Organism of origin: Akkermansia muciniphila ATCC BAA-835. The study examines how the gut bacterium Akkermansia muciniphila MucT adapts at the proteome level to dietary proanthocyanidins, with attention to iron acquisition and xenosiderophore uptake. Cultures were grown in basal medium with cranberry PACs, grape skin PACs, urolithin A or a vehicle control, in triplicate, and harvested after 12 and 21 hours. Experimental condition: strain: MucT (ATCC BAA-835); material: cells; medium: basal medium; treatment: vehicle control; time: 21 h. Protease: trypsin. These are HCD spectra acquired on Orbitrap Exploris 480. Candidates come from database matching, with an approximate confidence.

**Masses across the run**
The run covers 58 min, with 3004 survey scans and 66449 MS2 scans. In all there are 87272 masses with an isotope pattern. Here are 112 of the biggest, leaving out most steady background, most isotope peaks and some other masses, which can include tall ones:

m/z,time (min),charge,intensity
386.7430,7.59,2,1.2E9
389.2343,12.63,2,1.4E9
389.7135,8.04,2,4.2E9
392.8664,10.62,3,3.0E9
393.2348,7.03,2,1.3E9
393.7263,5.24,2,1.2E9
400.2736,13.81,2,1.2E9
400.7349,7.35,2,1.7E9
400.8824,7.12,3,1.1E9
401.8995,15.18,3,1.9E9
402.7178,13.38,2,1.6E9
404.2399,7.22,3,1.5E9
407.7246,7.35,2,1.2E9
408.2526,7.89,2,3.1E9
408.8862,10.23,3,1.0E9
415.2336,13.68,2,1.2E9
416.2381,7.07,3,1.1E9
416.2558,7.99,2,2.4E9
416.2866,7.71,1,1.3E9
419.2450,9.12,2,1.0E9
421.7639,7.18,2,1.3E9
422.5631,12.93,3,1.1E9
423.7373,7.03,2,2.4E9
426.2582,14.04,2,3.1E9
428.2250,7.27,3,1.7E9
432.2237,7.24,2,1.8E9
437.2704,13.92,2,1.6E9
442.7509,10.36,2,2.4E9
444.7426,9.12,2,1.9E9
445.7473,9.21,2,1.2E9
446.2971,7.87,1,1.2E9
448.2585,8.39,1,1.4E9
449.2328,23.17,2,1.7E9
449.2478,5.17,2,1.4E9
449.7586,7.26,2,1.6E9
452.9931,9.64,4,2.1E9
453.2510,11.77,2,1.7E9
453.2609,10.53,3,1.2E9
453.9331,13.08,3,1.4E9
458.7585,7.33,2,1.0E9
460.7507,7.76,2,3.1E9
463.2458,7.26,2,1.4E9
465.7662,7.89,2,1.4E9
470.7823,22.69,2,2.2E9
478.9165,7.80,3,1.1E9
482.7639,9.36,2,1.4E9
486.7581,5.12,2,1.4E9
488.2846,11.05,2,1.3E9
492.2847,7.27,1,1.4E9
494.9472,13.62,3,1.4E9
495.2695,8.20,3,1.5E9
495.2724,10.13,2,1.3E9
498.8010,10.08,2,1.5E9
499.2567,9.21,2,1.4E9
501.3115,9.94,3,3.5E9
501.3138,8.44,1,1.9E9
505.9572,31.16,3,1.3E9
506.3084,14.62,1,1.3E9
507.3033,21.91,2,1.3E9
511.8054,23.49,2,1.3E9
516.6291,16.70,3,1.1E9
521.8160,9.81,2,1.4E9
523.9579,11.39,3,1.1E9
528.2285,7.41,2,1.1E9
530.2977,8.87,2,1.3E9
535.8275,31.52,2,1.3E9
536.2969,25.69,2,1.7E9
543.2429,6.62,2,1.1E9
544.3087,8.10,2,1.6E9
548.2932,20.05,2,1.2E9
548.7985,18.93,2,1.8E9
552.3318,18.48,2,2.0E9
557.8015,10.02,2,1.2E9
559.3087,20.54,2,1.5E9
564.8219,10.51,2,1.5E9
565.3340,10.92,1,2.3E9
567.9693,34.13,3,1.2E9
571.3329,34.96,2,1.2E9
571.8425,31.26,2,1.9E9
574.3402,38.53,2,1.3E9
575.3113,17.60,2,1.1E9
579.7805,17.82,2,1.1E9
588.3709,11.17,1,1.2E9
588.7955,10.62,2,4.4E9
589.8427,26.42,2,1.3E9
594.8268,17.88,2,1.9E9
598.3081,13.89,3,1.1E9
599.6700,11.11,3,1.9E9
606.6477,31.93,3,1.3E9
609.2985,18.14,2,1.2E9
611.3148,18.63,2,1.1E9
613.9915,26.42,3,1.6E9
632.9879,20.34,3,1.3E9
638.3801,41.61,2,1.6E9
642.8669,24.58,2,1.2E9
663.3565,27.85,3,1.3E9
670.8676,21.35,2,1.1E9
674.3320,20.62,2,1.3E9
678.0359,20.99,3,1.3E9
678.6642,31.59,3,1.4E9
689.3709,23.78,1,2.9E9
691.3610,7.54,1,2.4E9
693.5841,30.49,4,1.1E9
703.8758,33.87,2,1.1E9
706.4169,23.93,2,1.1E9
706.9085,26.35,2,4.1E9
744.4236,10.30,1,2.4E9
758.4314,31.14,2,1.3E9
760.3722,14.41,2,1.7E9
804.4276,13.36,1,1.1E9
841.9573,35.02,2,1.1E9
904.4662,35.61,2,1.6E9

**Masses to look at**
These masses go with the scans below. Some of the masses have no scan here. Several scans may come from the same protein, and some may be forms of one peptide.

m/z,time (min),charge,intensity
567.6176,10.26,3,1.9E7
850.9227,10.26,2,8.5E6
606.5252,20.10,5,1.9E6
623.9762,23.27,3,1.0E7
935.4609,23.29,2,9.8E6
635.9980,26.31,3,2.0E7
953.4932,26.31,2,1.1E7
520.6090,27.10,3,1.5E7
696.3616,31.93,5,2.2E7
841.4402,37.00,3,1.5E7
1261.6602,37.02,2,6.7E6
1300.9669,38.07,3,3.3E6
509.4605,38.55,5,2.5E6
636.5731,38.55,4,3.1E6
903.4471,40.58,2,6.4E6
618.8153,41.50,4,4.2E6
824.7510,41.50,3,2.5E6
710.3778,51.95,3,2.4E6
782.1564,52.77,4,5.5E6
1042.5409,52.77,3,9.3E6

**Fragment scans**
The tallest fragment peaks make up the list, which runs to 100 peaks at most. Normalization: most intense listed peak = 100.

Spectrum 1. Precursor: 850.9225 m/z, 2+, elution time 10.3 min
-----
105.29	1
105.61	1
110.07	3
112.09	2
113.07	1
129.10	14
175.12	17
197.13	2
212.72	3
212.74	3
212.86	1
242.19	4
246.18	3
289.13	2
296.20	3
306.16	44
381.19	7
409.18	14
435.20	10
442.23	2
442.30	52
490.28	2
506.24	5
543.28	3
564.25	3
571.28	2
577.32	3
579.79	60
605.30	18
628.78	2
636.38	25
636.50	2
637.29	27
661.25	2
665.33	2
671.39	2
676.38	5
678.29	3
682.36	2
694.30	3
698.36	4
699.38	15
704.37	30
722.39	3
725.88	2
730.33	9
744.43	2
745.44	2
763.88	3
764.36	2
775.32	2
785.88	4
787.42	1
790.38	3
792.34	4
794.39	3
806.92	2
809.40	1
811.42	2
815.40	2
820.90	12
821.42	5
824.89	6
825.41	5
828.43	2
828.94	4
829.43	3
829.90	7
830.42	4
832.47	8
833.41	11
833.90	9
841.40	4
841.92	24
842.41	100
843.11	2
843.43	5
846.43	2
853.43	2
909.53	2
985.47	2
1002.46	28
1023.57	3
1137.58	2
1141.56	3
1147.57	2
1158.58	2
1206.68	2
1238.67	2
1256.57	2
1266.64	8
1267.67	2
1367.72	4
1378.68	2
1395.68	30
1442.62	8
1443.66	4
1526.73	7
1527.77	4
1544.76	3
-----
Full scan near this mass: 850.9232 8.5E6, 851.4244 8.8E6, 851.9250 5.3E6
Possible sequences:
#1 LKGEDRPINNEEMR (99%)
Identified fragments: 112.09 = imm(R-NH3) | 175.12 = y1 | 242.19 = b2 | 289.13 = y2-NH3 | 306.16 = y2 | 435.20 = y3 | 543.28 = b5 | 564.25 = y4 | 571.28 = y9-NH3++ | 579.79 = y9++ | 628.78 = y10-NH3++ | 637.29 = y10++ | 661.25 = y5-NH3 | 671.39 = a6 | 678.29 = y5 | 682.36 = b6-NH3 | 698.36 = b12++ | 699.38 = b6 | 730.33 = y12++ | 763.88 = b13++ | 785.88 = y13-NH3++ | 792.34 = y6 | 794.39 = y13++ | 841.92 = prec-H2O++ | 842.41 = prec-NH3++ | 909.53 = b8 | 1002.46 = y8 | 1023.57 = b9 | 1137.58 = b10 | 1141.56 = y9-NH3 | 1158.58 = y9 | 1256.57 = y10-NH3 | 1266.64 = b11 | 1378.68 = b12-NH3 | 1395.68 = b12 | 1442.62 = y12-NH3 | 1526.73 = b13

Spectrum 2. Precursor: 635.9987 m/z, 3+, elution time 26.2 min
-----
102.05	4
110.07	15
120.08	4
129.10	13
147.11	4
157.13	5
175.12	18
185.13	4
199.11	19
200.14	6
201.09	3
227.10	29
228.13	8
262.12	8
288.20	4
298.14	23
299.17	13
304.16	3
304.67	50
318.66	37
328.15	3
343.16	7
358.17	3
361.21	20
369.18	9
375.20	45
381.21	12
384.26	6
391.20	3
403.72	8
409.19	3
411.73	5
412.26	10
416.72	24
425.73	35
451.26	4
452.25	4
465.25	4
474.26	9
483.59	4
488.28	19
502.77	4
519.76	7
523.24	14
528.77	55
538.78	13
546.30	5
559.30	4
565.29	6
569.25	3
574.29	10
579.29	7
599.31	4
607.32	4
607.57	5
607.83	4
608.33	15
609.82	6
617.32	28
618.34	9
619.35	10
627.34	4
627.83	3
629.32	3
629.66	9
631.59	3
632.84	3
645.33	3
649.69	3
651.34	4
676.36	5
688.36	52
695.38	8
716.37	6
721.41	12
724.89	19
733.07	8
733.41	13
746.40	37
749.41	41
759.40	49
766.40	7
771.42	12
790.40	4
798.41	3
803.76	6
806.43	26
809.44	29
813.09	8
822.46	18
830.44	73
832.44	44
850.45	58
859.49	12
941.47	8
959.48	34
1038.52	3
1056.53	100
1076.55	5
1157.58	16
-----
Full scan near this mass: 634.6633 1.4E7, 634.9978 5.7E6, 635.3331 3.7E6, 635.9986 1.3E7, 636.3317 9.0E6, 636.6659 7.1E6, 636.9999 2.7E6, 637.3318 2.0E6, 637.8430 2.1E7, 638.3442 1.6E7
Possible sequences:
#1 HRDNILTPEAAAELAER (99%)
Identified fragments: 102.05 = imm(E) | 110.07 = imm(H) | 157.13 = int LA-CO | 175.12 = y1 | 185.13 = int LA | 199.11 = int TP | 200.14 = int NI-CO | 201.09 = int EA | 227.10 = int PE | 228.13 = int NI | 262.12 = b4++ | 298.14 = int PEA | 304.16 = y2 | 318.66 = b5++ | 328.15 = int TPE | 343.16 = int DNI | 358.17 = y3-NH3 | 369.18 = int PEAA | 409.19 = b3 | 416.72 = b7-H2O++ | 425.73 = b7++ | 465.25 = b8-H2O++ | 474.26 = b8++ | 488.28 = y4 | 519.76 = y10-H2O++ | 523.24 = b4 | 528.77 = y10++ | 538.78 = b9++ | 565.29 = b10-H2O++ | 569.25 = int PEAAAE | 574.29 = b10++ | 579.29 = y11++ | 599.31 = y5-H2O | 609.82 = b11++ | 617.32 = y5 | 645.33 = b12++ | 688.36 = y6 | 721.41 = a6 | 749.41 = b6 | 759.40 = y7 | 766.40 = b14++ | 798.41 = y15-NH3++ | 822.46 = a7 | 830.44 = y8 | 832.44 = b7-H2O | 850.45 = b7 | 941.47 = y9-H2O | 959.48 = y9 | 1038.52 = y10-H2O | 1056.53 = y10 | 1076.55 = b9 | 1157.58 = y11

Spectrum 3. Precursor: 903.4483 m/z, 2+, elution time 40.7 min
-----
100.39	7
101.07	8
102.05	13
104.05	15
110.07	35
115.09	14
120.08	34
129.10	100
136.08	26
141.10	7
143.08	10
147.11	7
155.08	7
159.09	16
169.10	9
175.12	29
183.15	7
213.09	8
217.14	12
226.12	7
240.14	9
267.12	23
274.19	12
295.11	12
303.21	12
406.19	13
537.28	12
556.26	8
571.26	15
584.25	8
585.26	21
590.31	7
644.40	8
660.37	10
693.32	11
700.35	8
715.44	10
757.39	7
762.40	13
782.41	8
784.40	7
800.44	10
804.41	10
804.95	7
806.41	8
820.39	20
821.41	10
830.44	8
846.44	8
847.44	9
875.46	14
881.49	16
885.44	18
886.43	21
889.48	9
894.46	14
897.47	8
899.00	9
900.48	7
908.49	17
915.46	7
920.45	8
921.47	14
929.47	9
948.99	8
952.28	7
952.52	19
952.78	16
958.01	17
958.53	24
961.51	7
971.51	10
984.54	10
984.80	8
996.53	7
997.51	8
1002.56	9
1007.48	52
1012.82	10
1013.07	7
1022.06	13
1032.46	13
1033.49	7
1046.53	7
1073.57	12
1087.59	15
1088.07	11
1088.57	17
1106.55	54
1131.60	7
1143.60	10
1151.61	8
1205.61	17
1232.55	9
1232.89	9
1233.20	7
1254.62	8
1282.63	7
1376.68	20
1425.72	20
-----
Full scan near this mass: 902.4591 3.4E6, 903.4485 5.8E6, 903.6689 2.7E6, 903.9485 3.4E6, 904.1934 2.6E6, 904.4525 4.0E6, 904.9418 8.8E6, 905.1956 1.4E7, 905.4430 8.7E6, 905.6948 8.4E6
Possible sequences:
#1 MLGGAGNVVSNLCALGC(+71.04)R (75%)
Identified fragments: 104.05 = imm(M) | 175.12 = y1 | 217.14 = a2 | 406.19 = y3 | 584.25 = b7-NH3 | 590.31 = y5 | 693.32 = y6 | 700.35 = b8 | 806.41 = y7 | 886.43 = b10 | 920.45 = y8 | 1007.48 = y9 | 1106.55 = y10 | 1205.61 = y11 | 1376.68 = y13

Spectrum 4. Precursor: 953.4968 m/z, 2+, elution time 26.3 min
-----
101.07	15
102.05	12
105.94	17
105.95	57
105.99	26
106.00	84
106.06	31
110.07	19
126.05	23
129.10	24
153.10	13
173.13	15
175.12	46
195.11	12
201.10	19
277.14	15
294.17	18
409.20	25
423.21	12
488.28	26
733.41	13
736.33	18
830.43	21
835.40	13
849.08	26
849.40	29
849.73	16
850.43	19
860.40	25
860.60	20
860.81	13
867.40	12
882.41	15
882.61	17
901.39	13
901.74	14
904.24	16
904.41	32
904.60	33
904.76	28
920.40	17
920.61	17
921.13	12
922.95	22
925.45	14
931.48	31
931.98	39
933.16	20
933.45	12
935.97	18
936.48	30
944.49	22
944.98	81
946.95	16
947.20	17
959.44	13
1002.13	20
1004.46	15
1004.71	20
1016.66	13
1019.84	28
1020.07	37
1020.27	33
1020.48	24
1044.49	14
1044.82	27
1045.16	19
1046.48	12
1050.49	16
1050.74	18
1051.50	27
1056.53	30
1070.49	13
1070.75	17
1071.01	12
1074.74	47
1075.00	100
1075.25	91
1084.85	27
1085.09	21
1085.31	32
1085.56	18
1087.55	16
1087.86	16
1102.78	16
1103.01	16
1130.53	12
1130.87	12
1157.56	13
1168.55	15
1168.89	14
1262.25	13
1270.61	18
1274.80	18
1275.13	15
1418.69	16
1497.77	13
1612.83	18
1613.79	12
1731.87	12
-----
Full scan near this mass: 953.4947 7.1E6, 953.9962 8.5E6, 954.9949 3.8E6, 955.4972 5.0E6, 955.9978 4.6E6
Same neutral mass as scan 2, at another charge and at about the same time. Shared peaks include scan 2's b3, y1, y4, y8, y10 and y11.
Possible sequences:
#1 HRDNILTPEAAAELAER (90%)
Identified fragments: 102.05 = imm(E) | 110.07 = imm(H) | 175.12 = y1 | 277.14 = b2-NH3 | 294.17 = b2 | 409.20 = b3 | 488.28 = y4 | 830.43 = y8 | 944.49 = prec-H2O++ | 944.98 = prec-NH3++ | 1056.53 = y10 | 1157.56 = y11 | 1418.69 = b13 | 1497.77 = y14 | 1612.83 = y15 | 1731.87 = b16

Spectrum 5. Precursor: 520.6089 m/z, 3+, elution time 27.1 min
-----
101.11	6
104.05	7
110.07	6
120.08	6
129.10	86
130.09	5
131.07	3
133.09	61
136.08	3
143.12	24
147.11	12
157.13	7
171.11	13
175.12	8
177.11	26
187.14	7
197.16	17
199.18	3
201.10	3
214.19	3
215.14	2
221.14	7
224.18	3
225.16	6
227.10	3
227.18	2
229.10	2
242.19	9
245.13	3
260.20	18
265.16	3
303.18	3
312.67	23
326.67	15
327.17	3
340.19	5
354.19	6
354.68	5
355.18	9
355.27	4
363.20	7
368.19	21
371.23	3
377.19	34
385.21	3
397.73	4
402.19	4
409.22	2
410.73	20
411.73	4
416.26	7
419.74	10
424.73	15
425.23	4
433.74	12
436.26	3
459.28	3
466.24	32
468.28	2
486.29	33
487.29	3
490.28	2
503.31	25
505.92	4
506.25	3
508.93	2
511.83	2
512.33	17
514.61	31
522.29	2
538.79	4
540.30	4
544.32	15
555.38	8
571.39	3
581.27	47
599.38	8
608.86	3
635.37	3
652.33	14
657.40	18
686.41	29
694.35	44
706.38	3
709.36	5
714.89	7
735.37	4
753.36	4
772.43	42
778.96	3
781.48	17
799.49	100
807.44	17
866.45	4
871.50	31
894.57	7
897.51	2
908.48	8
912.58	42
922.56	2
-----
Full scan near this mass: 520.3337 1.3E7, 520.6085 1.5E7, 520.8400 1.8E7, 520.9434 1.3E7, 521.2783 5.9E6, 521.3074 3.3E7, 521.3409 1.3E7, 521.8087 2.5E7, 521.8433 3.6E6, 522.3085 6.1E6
Possible sequences:
#1 MNRLHTLIDGFSR (99%)
Identified fragments: 104.05 = imm(M) | 110.07 = imm(H) | 120.08 = imm(F) | 175.12 = y1 | 245.13 = y2-NH3 | 326.67 = b5++ | 368.19 = b6-H2O++ | 377.19 = b6++ | 402.19 = b3 | 409.22 = y3 | 424.73 = b7-H2O++ | 425.23 = b7-NH3++ | 433.74 = b7++ | 466.24 = y4 | 490.28 = b8++ | 514.61 = prec-H2O+++ | 538.79 = b9-H2O++ | 581.27 = y5 | 652.33 = b5 | 694.35 = y6 | 706.38 = y12-NH3++ | 714.89 = y12++ | 735.37 = b6-H2O | 807.44 = y7 | 908.48 = y8
Likely interfering peptide: KILSLPELK, 2+, precursor 520.84. Ions: 147.11 = y1 | 242.19 = b2 | 260.20 = y2 | 355.27 = b3 | 486.29 = y4 | 555.38 = b5 | 599.38 = y5 | 686.41 = y6 | 781.48 = b7 | 799.49 = y7 | 894.57 = b8 | 912.58 = y8

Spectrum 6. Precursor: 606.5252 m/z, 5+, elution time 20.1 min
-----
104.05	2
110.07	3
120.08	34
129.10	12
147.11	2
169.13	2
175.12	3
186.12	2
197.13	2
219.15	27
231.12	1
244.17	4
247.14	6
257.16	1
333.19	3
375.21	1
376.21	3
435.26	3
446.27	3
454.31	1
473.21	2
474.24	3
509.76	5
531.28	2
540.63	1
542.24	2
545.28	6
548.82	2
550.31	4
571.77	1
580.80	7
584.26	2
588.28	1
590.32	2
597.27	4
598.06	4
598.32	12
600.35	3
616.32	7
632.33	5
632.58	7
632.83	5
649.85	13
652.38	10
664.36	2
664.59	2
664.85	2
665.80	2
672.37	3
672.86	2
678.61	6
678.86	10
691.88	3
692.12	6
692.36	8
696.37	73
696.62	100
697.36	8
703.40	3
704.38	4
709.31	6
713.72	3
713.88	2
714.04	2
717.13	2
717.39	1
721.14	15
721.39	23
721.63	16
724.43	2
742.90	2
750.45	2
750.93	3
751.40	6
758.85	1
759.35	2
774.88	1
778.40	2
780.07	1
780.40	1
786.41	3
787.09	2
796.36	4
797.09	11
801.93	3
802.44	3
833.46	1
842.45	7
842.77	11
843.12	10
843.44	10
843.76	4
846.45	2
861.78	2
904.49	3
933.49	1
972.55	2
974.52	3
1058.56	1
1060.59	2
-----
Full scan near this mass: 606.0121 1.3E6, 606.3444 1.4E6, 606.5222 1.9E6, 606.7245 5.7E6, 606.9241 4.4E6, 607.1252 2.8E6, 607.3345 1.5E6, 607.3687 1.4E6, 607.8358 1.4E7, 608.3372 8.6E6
Possible sequences:
#1 FVAGKHHLLRADQEQPLRMEPELASR (90%)
Identified fragments: 104.05 = imm(M) | 110.07 = imm(H) | 120.08 = imm(F) | 175.12 = y1 | 219.15 = a2 | 247.14 = b2 | 257.16 = int AGK | 333.19 = y3 | 446.27 = y4 | 454.31 = int LLRA | 649.85 = y11++ | 672.37 = y6 | 713.88 = y12++ | 751.40 = y19+++ | 778.40 = y13++ | 786.41 = b20+++ | 797.09 = y20+++ | 801.93 = b14++ | 842.77 = y21+++ | 861.78 = b22+++ | 904.49 = y23+++

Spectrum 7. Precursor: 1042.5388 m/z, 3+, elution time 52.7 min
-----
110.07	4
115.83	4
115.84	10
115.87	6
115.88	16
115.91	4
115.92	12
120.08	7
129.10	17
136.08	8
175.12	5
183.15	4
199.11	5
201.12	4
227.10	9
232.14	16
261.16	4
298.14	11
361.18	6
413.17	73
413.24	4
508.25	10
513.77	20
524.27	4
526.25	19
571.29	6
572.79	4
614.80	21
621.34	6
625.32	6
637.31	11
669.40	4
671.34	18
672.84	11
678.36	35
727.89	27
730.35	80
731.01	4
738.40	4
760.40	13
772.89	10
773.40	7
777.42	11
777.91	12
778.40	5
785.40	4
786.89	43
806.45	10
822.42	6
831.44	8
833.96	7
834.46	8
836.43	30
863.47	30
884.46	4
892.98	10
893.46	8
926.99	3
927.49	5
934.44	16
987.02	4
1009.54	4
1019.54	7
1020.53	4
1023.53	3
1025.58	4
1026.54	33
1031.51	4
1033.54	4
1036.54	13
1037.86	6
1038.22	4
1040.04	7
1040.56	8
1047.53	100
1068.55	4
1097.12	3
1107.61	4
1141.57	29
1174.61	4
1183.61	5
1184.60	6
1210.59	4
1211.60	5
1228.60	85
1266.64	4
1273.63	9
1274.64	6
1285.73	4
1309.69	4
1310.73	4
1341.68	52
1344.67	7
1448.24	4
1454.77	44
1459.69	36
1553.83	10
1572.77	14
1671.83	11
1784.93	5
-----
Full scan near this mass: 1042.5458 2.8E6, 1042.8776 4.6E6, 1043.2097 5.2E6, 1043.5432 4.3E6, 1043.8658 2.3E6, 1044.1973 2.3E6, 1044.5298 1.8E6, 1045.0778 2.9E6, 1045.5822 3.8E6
Possible sequences:
#1 FLERVDACLPEADLVLLSDYGKGLFEGR (99%)
Identified fragments: 120.08 = imm(F) | 136.08 = imm(Y) | 175.12 = y1 | 199.11 = int PE-CO | 201.12 = int LS | 227.10 = int PE | 232.14 = y2 | 261.16 = b2 | 298.14 = int PEA | 361.18 = y3 | 413.17 = int PEAD | 508.25 = y4 | 513.77 = y9++ | 524.27 = b9++ | 526.25 = int PEADL | 571.29 = y10++ | 572.79 = b10++ | 614.80 = y11++ | 621.34 = y5 | 625.32 = int PEADLV | 637.31 = b11++ | 671.34 = y12++ | 672.84 = b12++ | 678.36 = y6 | 727.89 = y13++ | 730.35 = b13++ | 760.40 = b6 | 777.42 = y14++ | 786.89 = b14++ | 806.45 = y7 | 831.44 = b7 | 833.96 = y15++ | 836.43 = b15++ | 863.47 = y8 | 884.46 = b16-NH3++ | 892.98 = b16++ | 926.99 = y17++ | 927.49 = y17++ M+1 | 934.44 = b8 | 1019.54 = a9 | 1026.54 = y9 | 1036.54 = prec-H2O+++ | 1040.04 = y19++ | 1047.53 = b9 | 1141.57 = y10 | 1174.61 = y22-H2O++ | 1183.61 = y22++ | 1210.59 = y11-H2O | 1211.60 = y11-H2O M+1 | 1228.60 = y11 | 1273.63 = b11 | 1309.69 = b24++ | 1341.68 = y12 | 1344.67 = b12 | 1454.77 = y13 | 1459.69 = b13 | 1553.83 = y14 | 1572.77 = b14 | 1671.83 = b15 | 1784.93 = b16

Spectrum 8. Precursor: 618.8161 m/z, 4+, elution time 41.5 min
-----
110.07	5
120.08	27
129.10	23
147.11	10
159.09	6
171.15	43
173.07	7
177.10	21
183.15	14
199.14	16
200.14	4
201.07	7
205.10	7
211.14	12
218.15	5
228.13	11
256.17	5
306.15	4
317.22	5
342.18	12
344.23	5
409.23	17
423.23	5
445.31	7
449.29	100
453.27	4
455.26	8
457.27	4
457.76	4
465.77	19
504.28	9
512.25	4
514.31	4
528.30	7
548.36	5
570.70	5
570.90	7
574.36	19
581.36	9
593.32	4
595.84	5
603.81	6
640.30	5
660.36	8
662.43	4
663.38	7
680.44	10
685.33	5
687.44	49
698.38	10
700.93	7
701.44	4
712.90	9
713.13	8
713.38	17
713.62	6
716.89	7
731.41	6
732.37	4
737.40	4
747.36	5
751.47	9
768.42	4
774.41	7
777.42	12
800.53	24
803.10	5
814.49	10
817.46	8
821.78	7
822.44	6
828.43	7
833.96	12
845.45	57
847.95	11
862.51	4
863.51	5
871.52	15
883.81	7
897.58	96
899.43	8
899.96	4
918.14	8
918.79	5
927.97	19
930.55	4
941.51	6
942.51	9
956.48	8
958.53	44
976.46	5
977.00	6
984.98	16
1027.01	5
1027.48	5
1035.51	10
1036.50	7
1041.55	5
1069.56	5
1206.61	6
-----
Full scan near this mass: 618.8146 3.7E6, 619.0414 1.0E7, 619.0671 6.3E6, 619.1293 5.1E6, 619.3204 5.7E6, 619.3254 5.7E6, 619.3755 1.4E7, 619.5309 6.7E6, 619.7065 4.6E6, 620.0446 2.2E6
Possible sequences:
#1 VVGFTNGCFDLLHLGHLHSFMK (99%)
Identified fragments: 110.07 = imm(H) | 120.08 = imm(F) | 129.10 = y1-H2O | 147.11 = y1 | 171.15 = a2 | 199.14 = b2 | 256.17 = b3 | 306.15 = int GFT | 504.28 = b5 | 512.25 = y4 | 603.81 = y10++ | 660.36 = y11++ | 716.89 = y12++ | 732.37 = b20+++ | 774.41 = y13++ | 847.95 = y14++ | 927.97 = y16++ | 956.48 = y8 | 976.46 = y17-NH3++ | 984.98 = y17++ | 1027.01 = y18-NH3++ | 1035.51 = y18++ | 1069.56 = y9 | 1206.61 = y10
Likely interfering peptide: INNLKDFLPLLEKVAK, 3+, precursor 619.04. Ions: 218.15 = y2 | 228.13 = b2 | 317.22 = y3 | 342.18 = b3 | 445.31 = y4 | 455.26 = b4 | 574.36 = y5 | 687.44 = y6 | 698.38 = b6 | 800.53 = y7 | 845.45 = b7 | 897.58 = y8 | 958.53 = b8

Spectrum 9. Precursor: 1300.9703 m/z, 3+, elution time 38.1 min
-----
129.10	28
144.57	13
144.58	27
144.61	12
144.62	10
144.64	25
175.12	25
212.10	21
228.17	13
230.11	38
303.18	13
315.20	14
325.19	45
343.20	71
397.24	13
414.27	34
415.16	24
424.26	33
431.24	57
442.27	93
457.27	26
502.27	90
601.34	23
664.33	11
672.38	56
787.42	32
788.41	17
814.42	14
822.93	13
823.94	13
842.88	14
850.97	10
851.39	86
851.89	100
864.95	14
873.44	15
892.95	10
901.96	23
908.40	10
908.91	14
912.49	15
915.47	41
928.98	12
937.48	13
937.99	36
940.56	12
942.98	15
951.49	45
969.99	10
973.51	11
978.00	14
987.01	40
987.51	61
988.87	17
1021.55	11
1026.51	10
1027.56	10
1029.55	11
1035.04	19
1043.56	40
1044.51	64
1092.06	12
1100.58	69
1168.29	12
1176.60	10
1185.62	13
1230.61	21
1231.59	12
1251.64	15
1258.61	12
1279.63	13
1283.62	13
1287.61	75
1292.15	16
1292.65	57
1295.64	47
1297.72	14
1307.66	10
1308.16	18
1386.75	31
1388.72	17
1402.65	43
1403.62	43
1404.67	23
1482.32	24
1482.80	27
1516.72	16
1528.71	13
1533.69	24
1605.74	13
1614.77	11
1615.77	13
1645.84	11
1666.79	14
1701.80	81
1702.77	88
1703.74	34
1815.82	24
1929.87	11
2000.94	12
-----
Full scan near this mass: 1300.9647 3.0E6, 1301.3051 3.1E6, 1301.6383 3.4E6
Possible sequences:
#1 GATLVKPNMKEFQEATGVALNPAMDGWEQDAVAGAQR (99%)
Identified fragments: 175.12 = y1 | 212.10 = b3-H2O | 228.17 = int VK | 230.11 = b3 | 303.18 = y2 | 315.20 = a4 | 325.19 = b4-H2O | 343.20 = b4 | 414.27 = a5 | 415.16 = int PAMD | 424.26 = b5-H2O | 431.24 = y4 | 442.27 = b5 | 502.27 = y5 | 601.34 = y6 | 672.38 = y7 | 787.42 = y8 | 814.42 = b15-NH3++ | 822.93 = b15++ | 842.88 = y16-NH3++ | 851.39 = y16++ | 851.89 = y16++ M+1 | 864.95 = b16-NH3++ | 873.44 = b16++ | 892.95 = b17-H2O++ | 901.96 = b17++ | 908.40 = y17++ | 908.91 = y17++ M+1 | 912.49 = b9 | 915.47 = y9 | 942.98 = b18-NH3++ | 951.49 = b18++ | 978.00 = b19-H2O++ | 987.01 = b19++ | 987.51 = b19++ M+1 | 1026.51 = y10-H2O | 1035.04 = b20-NH3++ | 1043.56 = b20++ | 1044.51 = y10 | 1092.06 = b21-NH3++ | 1100.58 = b21++ | 1230.61 = y11 | 1287.61 = y12 | 1307.66 = b25++ | 1308.16 = b25++ M+1 | 1402.65 = y13 | 1533.69 = y14 | 1701.80 = y16 | 1815.82 = y17

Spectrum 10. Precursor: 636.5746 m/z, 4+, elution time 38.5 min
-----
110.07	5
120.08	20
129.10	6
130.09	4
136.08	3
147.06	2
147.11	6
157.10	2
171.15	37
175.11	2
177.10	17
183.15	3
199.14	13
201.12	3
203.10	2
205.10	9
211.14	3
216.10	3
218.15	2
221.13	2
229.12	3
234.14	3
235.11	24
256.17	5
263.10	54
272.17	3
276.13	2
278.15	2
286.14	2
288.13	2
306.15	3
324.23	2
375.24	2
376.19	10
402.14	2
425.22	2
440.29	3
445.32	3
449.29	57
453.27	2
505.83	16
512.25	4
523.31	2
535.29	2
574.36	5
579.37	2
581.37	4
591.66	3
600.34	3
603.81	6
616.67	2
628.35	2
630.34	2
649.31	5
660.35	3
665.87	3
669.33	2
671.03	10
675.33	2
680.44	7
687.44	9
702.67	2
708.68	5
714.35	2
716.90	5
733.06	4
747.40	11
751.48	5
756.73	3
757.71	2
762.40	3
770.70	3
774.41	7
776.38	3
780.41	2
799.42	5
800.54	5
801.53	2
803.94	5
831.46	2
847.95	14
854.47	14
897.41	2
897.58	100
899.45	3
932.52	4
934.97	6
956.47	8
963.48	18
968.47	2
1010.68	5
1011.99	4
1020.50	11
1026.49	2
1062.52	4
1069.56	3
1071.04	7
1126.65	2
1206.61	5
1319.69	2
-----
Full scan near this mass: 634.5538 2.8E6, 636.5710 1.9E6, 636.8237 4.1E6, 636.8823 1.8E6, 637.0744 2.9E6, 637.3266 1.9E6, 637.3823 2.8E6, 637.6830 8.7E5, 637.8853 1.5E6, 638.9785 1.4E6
Relative to scan 8, the neutral mass is about 71.03 Da heavier. The peaks in common include that scan's y8, y9, y10, y10++, y11++, y12++, y13++ and y14++. Moved by the same mass, divided by the ion's charge: that scan's y16++ to 963.48, y17++ to 1020.50, y18++ to 1071.04.
Possible sequences:
#1 VVGFTNGC(+71.04)FDLLHLGHLHSFMK (90%)
Identified fragments: 110.07 = imm(H) | 120.08 = imm(F) | 129.10 = y1-H2O | 130.09 = y1-NH3 | 147.11 = y1 | 171.15 = a2 | 199.14 = b2 | 256.17 = b3 | 278.15 = y2 | 288.13 = int GFT-H2O | 306.15 = int GFT | 376.19 = int FDL | 425.22 = y3 | 512.25 = y4 | 535.29 = y9++ | 603.81 = y10++ | 649.31 = y5 | 660.35 = y11++ | 714.35 = y18+++ | 716.90 = y12++ | 762.40 = y6 | 774.41 = y13++ | 847.95 = y14++ | 899.45 = y7 | 934.97 = y15++ | 956.47 = y8 | 963.48 = y16++ | 1011.99 = y17-NH3++ | 1020.50 = y17++ | 1062.52 = y18-NH3++ | 1069.56 = y9 | 1071.04 = y18++ | 1206.61 = y10 | 1319.69 = y11

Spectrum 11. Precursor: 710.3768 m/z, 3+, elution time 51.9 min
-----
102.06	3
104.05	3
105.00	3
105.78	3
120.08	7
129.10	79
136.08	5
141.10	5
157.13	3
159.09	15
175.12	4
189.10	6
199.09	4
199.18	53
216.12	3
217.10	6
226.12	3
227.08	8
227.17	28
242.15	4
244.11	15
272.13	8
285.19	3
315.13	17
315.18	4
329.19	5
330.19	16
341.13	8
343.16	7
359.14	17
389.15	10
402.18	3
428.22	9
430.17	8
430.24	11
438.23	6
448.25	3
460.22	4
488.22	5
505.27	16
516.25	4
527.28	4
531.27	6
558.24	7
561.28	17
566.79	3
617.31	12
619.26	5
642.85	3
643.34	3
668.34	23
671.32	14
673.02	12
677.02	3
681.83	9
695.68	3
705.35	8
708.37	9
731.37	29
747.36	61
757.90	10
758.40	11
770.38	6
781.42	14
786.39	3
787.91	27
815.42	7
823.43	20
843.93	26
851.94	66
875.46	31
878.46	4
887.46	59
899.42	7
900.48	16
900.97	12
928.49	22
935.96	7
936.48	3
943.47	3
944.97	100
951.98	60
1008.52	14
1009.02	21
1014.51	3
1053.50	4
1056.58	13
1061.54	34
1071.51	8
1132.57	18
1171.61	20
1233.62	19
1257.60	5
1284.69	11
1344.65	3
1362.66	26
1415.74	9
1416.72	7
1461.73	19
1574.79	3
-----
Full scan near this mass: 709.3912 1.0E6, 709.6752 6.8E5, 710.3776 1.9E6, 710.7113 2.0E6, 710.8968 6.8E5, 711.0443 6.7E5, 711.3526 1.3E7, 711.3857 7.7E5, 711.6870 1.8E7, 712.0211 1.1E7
Possible sequences:
#1 ILCIGDVMLDKFLYGSVSR (99%)
Identified fragments: 104.05 = imm(M) | 120.08 = imm(F) | 136.08 = imm(Y) | 175.12 = y1 | 199.18 = a2 | 216.12 = y4-NH3++ | 227.17 = b2 | 272.13 = int GDV | 330.19 = b3 | 389.15 = int CIGD | 430.24 = y4-H2O | 448.25 = y4 | 505.27 = y5 | 642.85 = y11++ | 668.34 = y6 | 708.37 = y12++ | 757.90 = y13++ | 758.40 = y13++ M+1 | 781.42 = y7 | 815.42 = y14++ | 843.93 = y15++ | 900.48 = y16++ | 928.49 = y8 | 943.47 = y17-NH3++ | 951.98 = y17++ | 1008.52 = y18++ | 1009.02 = y18++ M+1 | 1056.58 = y9 | 1171.61 = y10 | 1284.69 = y11 | 1415.74 = y12

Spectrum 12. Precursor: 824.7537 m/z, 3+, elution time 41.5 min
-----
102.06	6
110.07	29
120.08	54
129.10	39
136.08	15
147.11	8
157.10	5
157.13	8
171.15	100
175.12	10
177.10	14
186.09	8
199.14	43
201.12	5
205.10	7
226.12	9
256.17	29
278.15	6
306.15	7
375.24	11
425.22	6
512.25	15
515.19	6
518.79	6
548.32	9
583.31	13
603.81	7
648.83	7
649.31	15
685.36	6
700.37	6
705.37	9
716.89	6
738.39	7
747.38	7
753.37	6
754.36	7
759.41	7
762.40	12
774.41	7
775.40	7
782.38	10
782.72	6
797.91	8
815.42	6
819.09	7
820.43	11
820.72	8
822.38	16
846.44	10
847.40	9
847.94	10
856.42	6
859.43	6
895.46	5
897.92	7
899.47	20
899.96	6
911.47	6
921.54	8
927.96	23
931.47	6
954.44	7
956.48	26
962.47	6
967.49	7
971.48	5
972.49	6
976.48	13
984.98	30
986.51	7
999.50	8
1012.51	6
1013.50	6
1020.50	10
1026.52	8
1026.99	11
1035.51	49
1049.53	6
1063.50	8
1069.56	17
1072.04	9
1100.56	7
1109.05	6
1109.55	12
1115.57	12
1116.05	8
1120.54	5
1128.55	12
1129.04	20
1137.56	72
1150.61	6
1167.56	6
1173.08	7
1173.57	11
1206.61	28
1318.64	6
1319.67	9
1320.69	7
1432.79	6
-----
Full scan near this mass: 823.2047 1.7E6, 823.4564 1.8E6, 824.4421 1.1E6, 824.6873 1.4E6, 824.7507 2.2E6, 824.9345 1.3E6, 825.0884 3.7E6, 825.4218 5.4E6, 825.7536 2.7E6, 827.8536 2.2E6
Same neutral mass as scan 8, at another charge and at about the same time. Shared peaks include that scan's y10, y10++, y12++, y13++, y14++, y16++, y17++ and y18++.
Possible sequences:
#1 VVGFTNGCFDLLHLGHLHSFMK (99%)
Identified fragments: 110.07 = imm(H) | 120.08 = imm(F) | 129.10 = y1-H2O | 147.11 = y1 | 157.10 = int VG | 171.15 = a2 | 177.10 = int GF-CO | 199.14 = b2 | 205.10 = int GF | 256.17 = b3 | 278.15 = y2 | 306.15 = int GFT | 425.22 = y3 | 512.25 = y4 | 603.81 = y10++ | 649.31 = y5 | 716.89 = y12++ | 762.40 = y6 | 774.41 = y13++ | 847.94 = y14++ | 899.47 = y7 | 927.96 = y16++ | 956.48 = y8 | 972.49 = b18-NH3++ | 976.48 = y17-NH3++ | 984.98 = y17++ | 1026.99 = y18-NH3++ | 1035.51 = y18++ | 1069.56 = y9 | 1109.05 = y19++ | 1109.55 = y19++ M+1 | 1128.55 = y20-H2O++ | 1129.04 = y20-NH3++ | 1137.56 = y20++ | 1206.61 = y10 | 1432.79 = y12

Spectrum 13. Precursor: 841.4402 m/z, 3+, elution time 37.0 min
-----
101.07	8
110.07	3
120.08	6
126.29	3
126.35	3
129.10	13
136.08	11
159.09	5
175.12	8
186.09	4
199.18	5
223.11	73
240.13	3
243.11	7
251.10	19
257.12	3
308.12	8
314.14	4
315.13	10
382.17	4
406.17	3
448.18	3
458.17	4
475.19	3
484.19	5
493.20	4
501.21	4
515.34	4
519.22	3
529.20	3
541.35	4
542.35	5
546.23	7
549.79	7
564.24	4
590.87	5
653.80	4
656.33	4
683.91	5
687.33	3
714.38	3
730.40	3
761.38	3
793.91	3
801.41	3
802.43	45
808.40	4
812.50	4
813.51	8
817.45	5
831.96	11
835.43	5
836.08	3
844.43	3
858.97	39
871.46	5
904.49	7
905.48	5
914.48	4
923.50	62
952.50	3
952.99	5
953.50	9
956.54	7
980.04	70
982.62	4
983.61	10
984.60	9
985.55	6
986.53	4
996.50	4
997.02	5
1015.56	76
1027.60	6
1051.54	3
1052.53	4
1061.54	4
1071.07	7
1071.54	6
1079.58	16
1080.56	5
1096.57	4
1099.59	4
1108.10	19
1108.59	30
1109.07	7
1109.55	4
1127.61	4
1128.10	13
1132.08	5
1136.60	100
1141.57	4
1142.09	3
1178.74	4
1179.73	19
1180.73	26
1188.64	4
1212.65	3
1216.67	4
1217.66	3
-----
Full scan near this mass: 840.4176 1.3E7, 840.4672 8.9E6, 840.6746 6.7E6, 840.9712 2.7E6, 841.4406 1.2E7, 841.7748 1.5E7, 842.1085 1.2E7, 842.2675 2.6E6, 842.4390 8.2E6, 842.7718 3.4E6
Possible sequences:
#1 SYGGQALELPRLEGFSSTNIINR (99%)
Identified fragments: 101.07 = imm(Q) | 120.08 = imm(F) | 136.08 = imm(Y) | 175.12 = y1 | 223.11 = a2 | 243.11 = int GGQ | 251.10 = b2 | 257.12 = int GQA | 308.12 = b3 | 406.17 = int YGGQ | 475.19 = b5-H2O | 515.34 = y4 | 546.23 = b6-H2O | 564.24 = b6 | 793.91 = y14-NH3++ | 802.43 = y14++ | 817.45 = y7 | 835.43 = prec-H2O+++ | 844.43 = b16-H2O++ | 858.97 = y15++ | 904.49 = y8 | 914.48 = y16-H2O++ | 923.50 = y16++ | 980.04 = y17++ | 1015.56 = y18++ | 1051.54 = y9 | 1052.53 = b20-NH3++ | 1071.07 = y19-NH3++ | 1079.58 = y19++ | 1099.59 = y20-NH3++ | 1108.10 = y20++ | 1109.07 = b21-NH3++ | 1127.61 = y21-H2O++ | 1128.10 = y21-NH3++ | 1136.60 = y21++
Likely interfering peptide: QGEWPVGIATVPAVVR, 2+, precursor 839.97. Ions: 186.09 = b2 | 315.13 = b3 | 501.21 = b4 | 541.35 = y5 | 812.50 = y8

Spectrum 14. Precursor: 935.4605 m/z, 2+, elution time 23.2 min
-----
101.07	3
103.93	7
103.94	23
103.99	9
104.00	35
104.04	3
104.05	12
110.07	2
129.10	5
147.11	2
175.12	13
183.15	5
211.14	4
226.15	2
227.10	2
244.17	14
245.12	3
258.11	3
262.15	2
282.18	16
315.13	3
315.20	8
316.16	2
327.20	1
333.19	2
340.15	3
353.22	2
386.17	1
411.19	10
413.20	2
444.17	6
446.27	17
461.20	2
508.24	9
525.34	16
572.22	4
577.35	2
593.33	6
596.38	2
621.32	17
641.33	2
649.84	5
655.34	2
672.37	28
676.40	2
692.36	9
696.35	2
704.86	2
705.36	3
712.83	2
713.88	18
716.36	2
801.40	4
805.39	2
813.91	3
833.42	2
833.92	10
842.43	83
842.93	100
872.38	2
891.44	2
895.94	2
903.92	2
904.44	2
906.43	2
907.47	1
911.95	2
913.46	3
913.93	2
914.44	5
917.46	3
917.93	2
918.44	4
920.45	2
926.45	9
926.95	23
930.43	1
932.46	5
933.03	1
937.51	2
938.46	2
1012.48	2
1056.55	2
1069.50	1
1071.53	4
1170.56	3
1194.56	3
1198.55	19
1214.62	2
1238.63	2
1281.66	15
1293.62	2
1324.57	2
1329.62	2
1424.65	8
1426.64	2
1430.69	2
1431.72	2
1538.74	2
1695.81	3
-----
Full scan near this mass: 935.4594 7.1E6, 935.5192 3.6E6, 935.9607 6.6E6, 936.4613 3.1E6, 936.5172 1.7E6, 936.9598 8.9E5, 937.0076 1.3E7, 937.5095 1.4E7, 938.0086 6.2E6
Compared with scan 6, the neutral mass is about 1158.68 Da lighter. The peaks in common include scan 6's y1, y3, y4, y6, y11++ and y12++.
Possible sequences:
#1 ADQEQPLRMEPELASR (99%)
Identified fragments: 101.07 = imm(Q) | 104.05 = imm(M) | 175.12 = y1 | 183.15 = int PL-CO | 211.14 = int PL | 227.10 = int EP | 245.12 = y2-NH3 | 258.11 = int QE | 262.15 = y2 | 315.13 = b3 | 316.16 = y3-NH3 | 333.19 = y3 | 386.17 = int QEQ | 444.17 = b4 | 446.27 = y4 | 572.22 = b5 | 641.33 = y11-NH3++ | 649.84 = y11++ | 655.34 = y6-NH3 | 672.37 = y6 | 704.86 = y12-H2O++ | 705.36 = y12-NH3++ | 712.83 = b12++ | 713.88 = y12++ | 801.40 = y7 | 833.42 = y14-H2O++ | 833.92 = y14-NH3++ | 842.43 = y14++ | 842.93 = y14++ M+1 | 891.44 = y15-NH3++ | 914.44 = y8-H2O | 920.45 = b8-H2O | 926.45 = prec-H2O++ | 926.95 = prec-NH3++ | 932.46 = y8 | 938.46 = b8 | 1069.50 = b9 | 1071.53 = y9-NH3 | 1170.56 = a10 | 1198.55 = b10 | 1281.66 = y11-NH3 | 1424.65 = b12 | 1538.74 = y13-NH3 | 1695.81 = b15

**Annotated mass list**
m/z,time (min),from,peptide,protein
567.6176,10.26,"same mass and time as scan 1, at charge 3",LKGEDRPINNEEMR,hldE
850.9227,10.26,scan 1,LKGEDRPINNEEMR,hldE
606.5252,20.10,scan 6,FVAGKHHLLRADQEQPLRMEPELASR,hldE
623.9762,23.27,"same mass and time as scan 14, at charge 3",ADQEQPLRMEPELASR,hldE
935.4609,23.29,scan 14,ADQEQPLRMEPELASR,hldE
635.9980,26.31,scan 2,HRDNILTPEAAAELAER,hldE
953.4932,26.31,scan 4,HRDNILTPEAAAELAER,hldE
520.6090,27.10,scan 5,MNRLHTLIDGFSR,hldE
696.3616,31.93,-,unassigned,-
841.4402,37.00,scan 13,SYGGQALELPRLEGFSSTNIINR,hldE
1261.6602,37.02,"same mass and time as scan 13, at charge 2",SYGGQALELPRLEGFSSTNIINR,hldE
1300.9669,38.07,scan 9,GATLVKPNMKEFQEATGVALNPAMDGWEQDAVAGAQR,hldE
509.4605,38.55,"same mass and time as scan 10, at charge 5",VVGFTNGC(+71.04)FDLLHLGHLHSFMK,hldE
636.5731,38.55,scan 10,VVGFTNGC(+71.04)FDLLHLGHLHSFMK,hldE
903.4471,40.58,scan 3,MLGGAGNVVSNLCALGC(+71.04)R (uncertain),"hldE, if the peptide is right"
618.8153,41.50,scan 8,VVGFTNGCFDLLHLGHLHSFMK,hldE
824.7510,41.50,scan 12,VVGFTNGCFDLLHLGHLHSFMK,hldE
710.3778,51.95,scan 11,ILCIGDVMLDKFLYGSVSR,hldE
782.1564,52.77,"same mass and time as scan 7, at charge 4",FLERVDACLPEADLVLLSDYGKGLFEGR,hldE
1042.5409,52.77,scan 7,FLERVDACLPEADLVLLSDYGKGLFEGR,hldE

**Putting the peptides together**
- Scans 1, 2, 4, 5, 6, 7, 8, 9, 10, 11, 12, 13 and 14: 10 peptides of Bifunctional protein HldE (hldE, B2UNE1). These scans cover residues 1-13, 16-34, 112-165, 195-231, 339-355, 362-383, 404-417 and 468-490 of its 496 residues. Scan 3 may belong here too.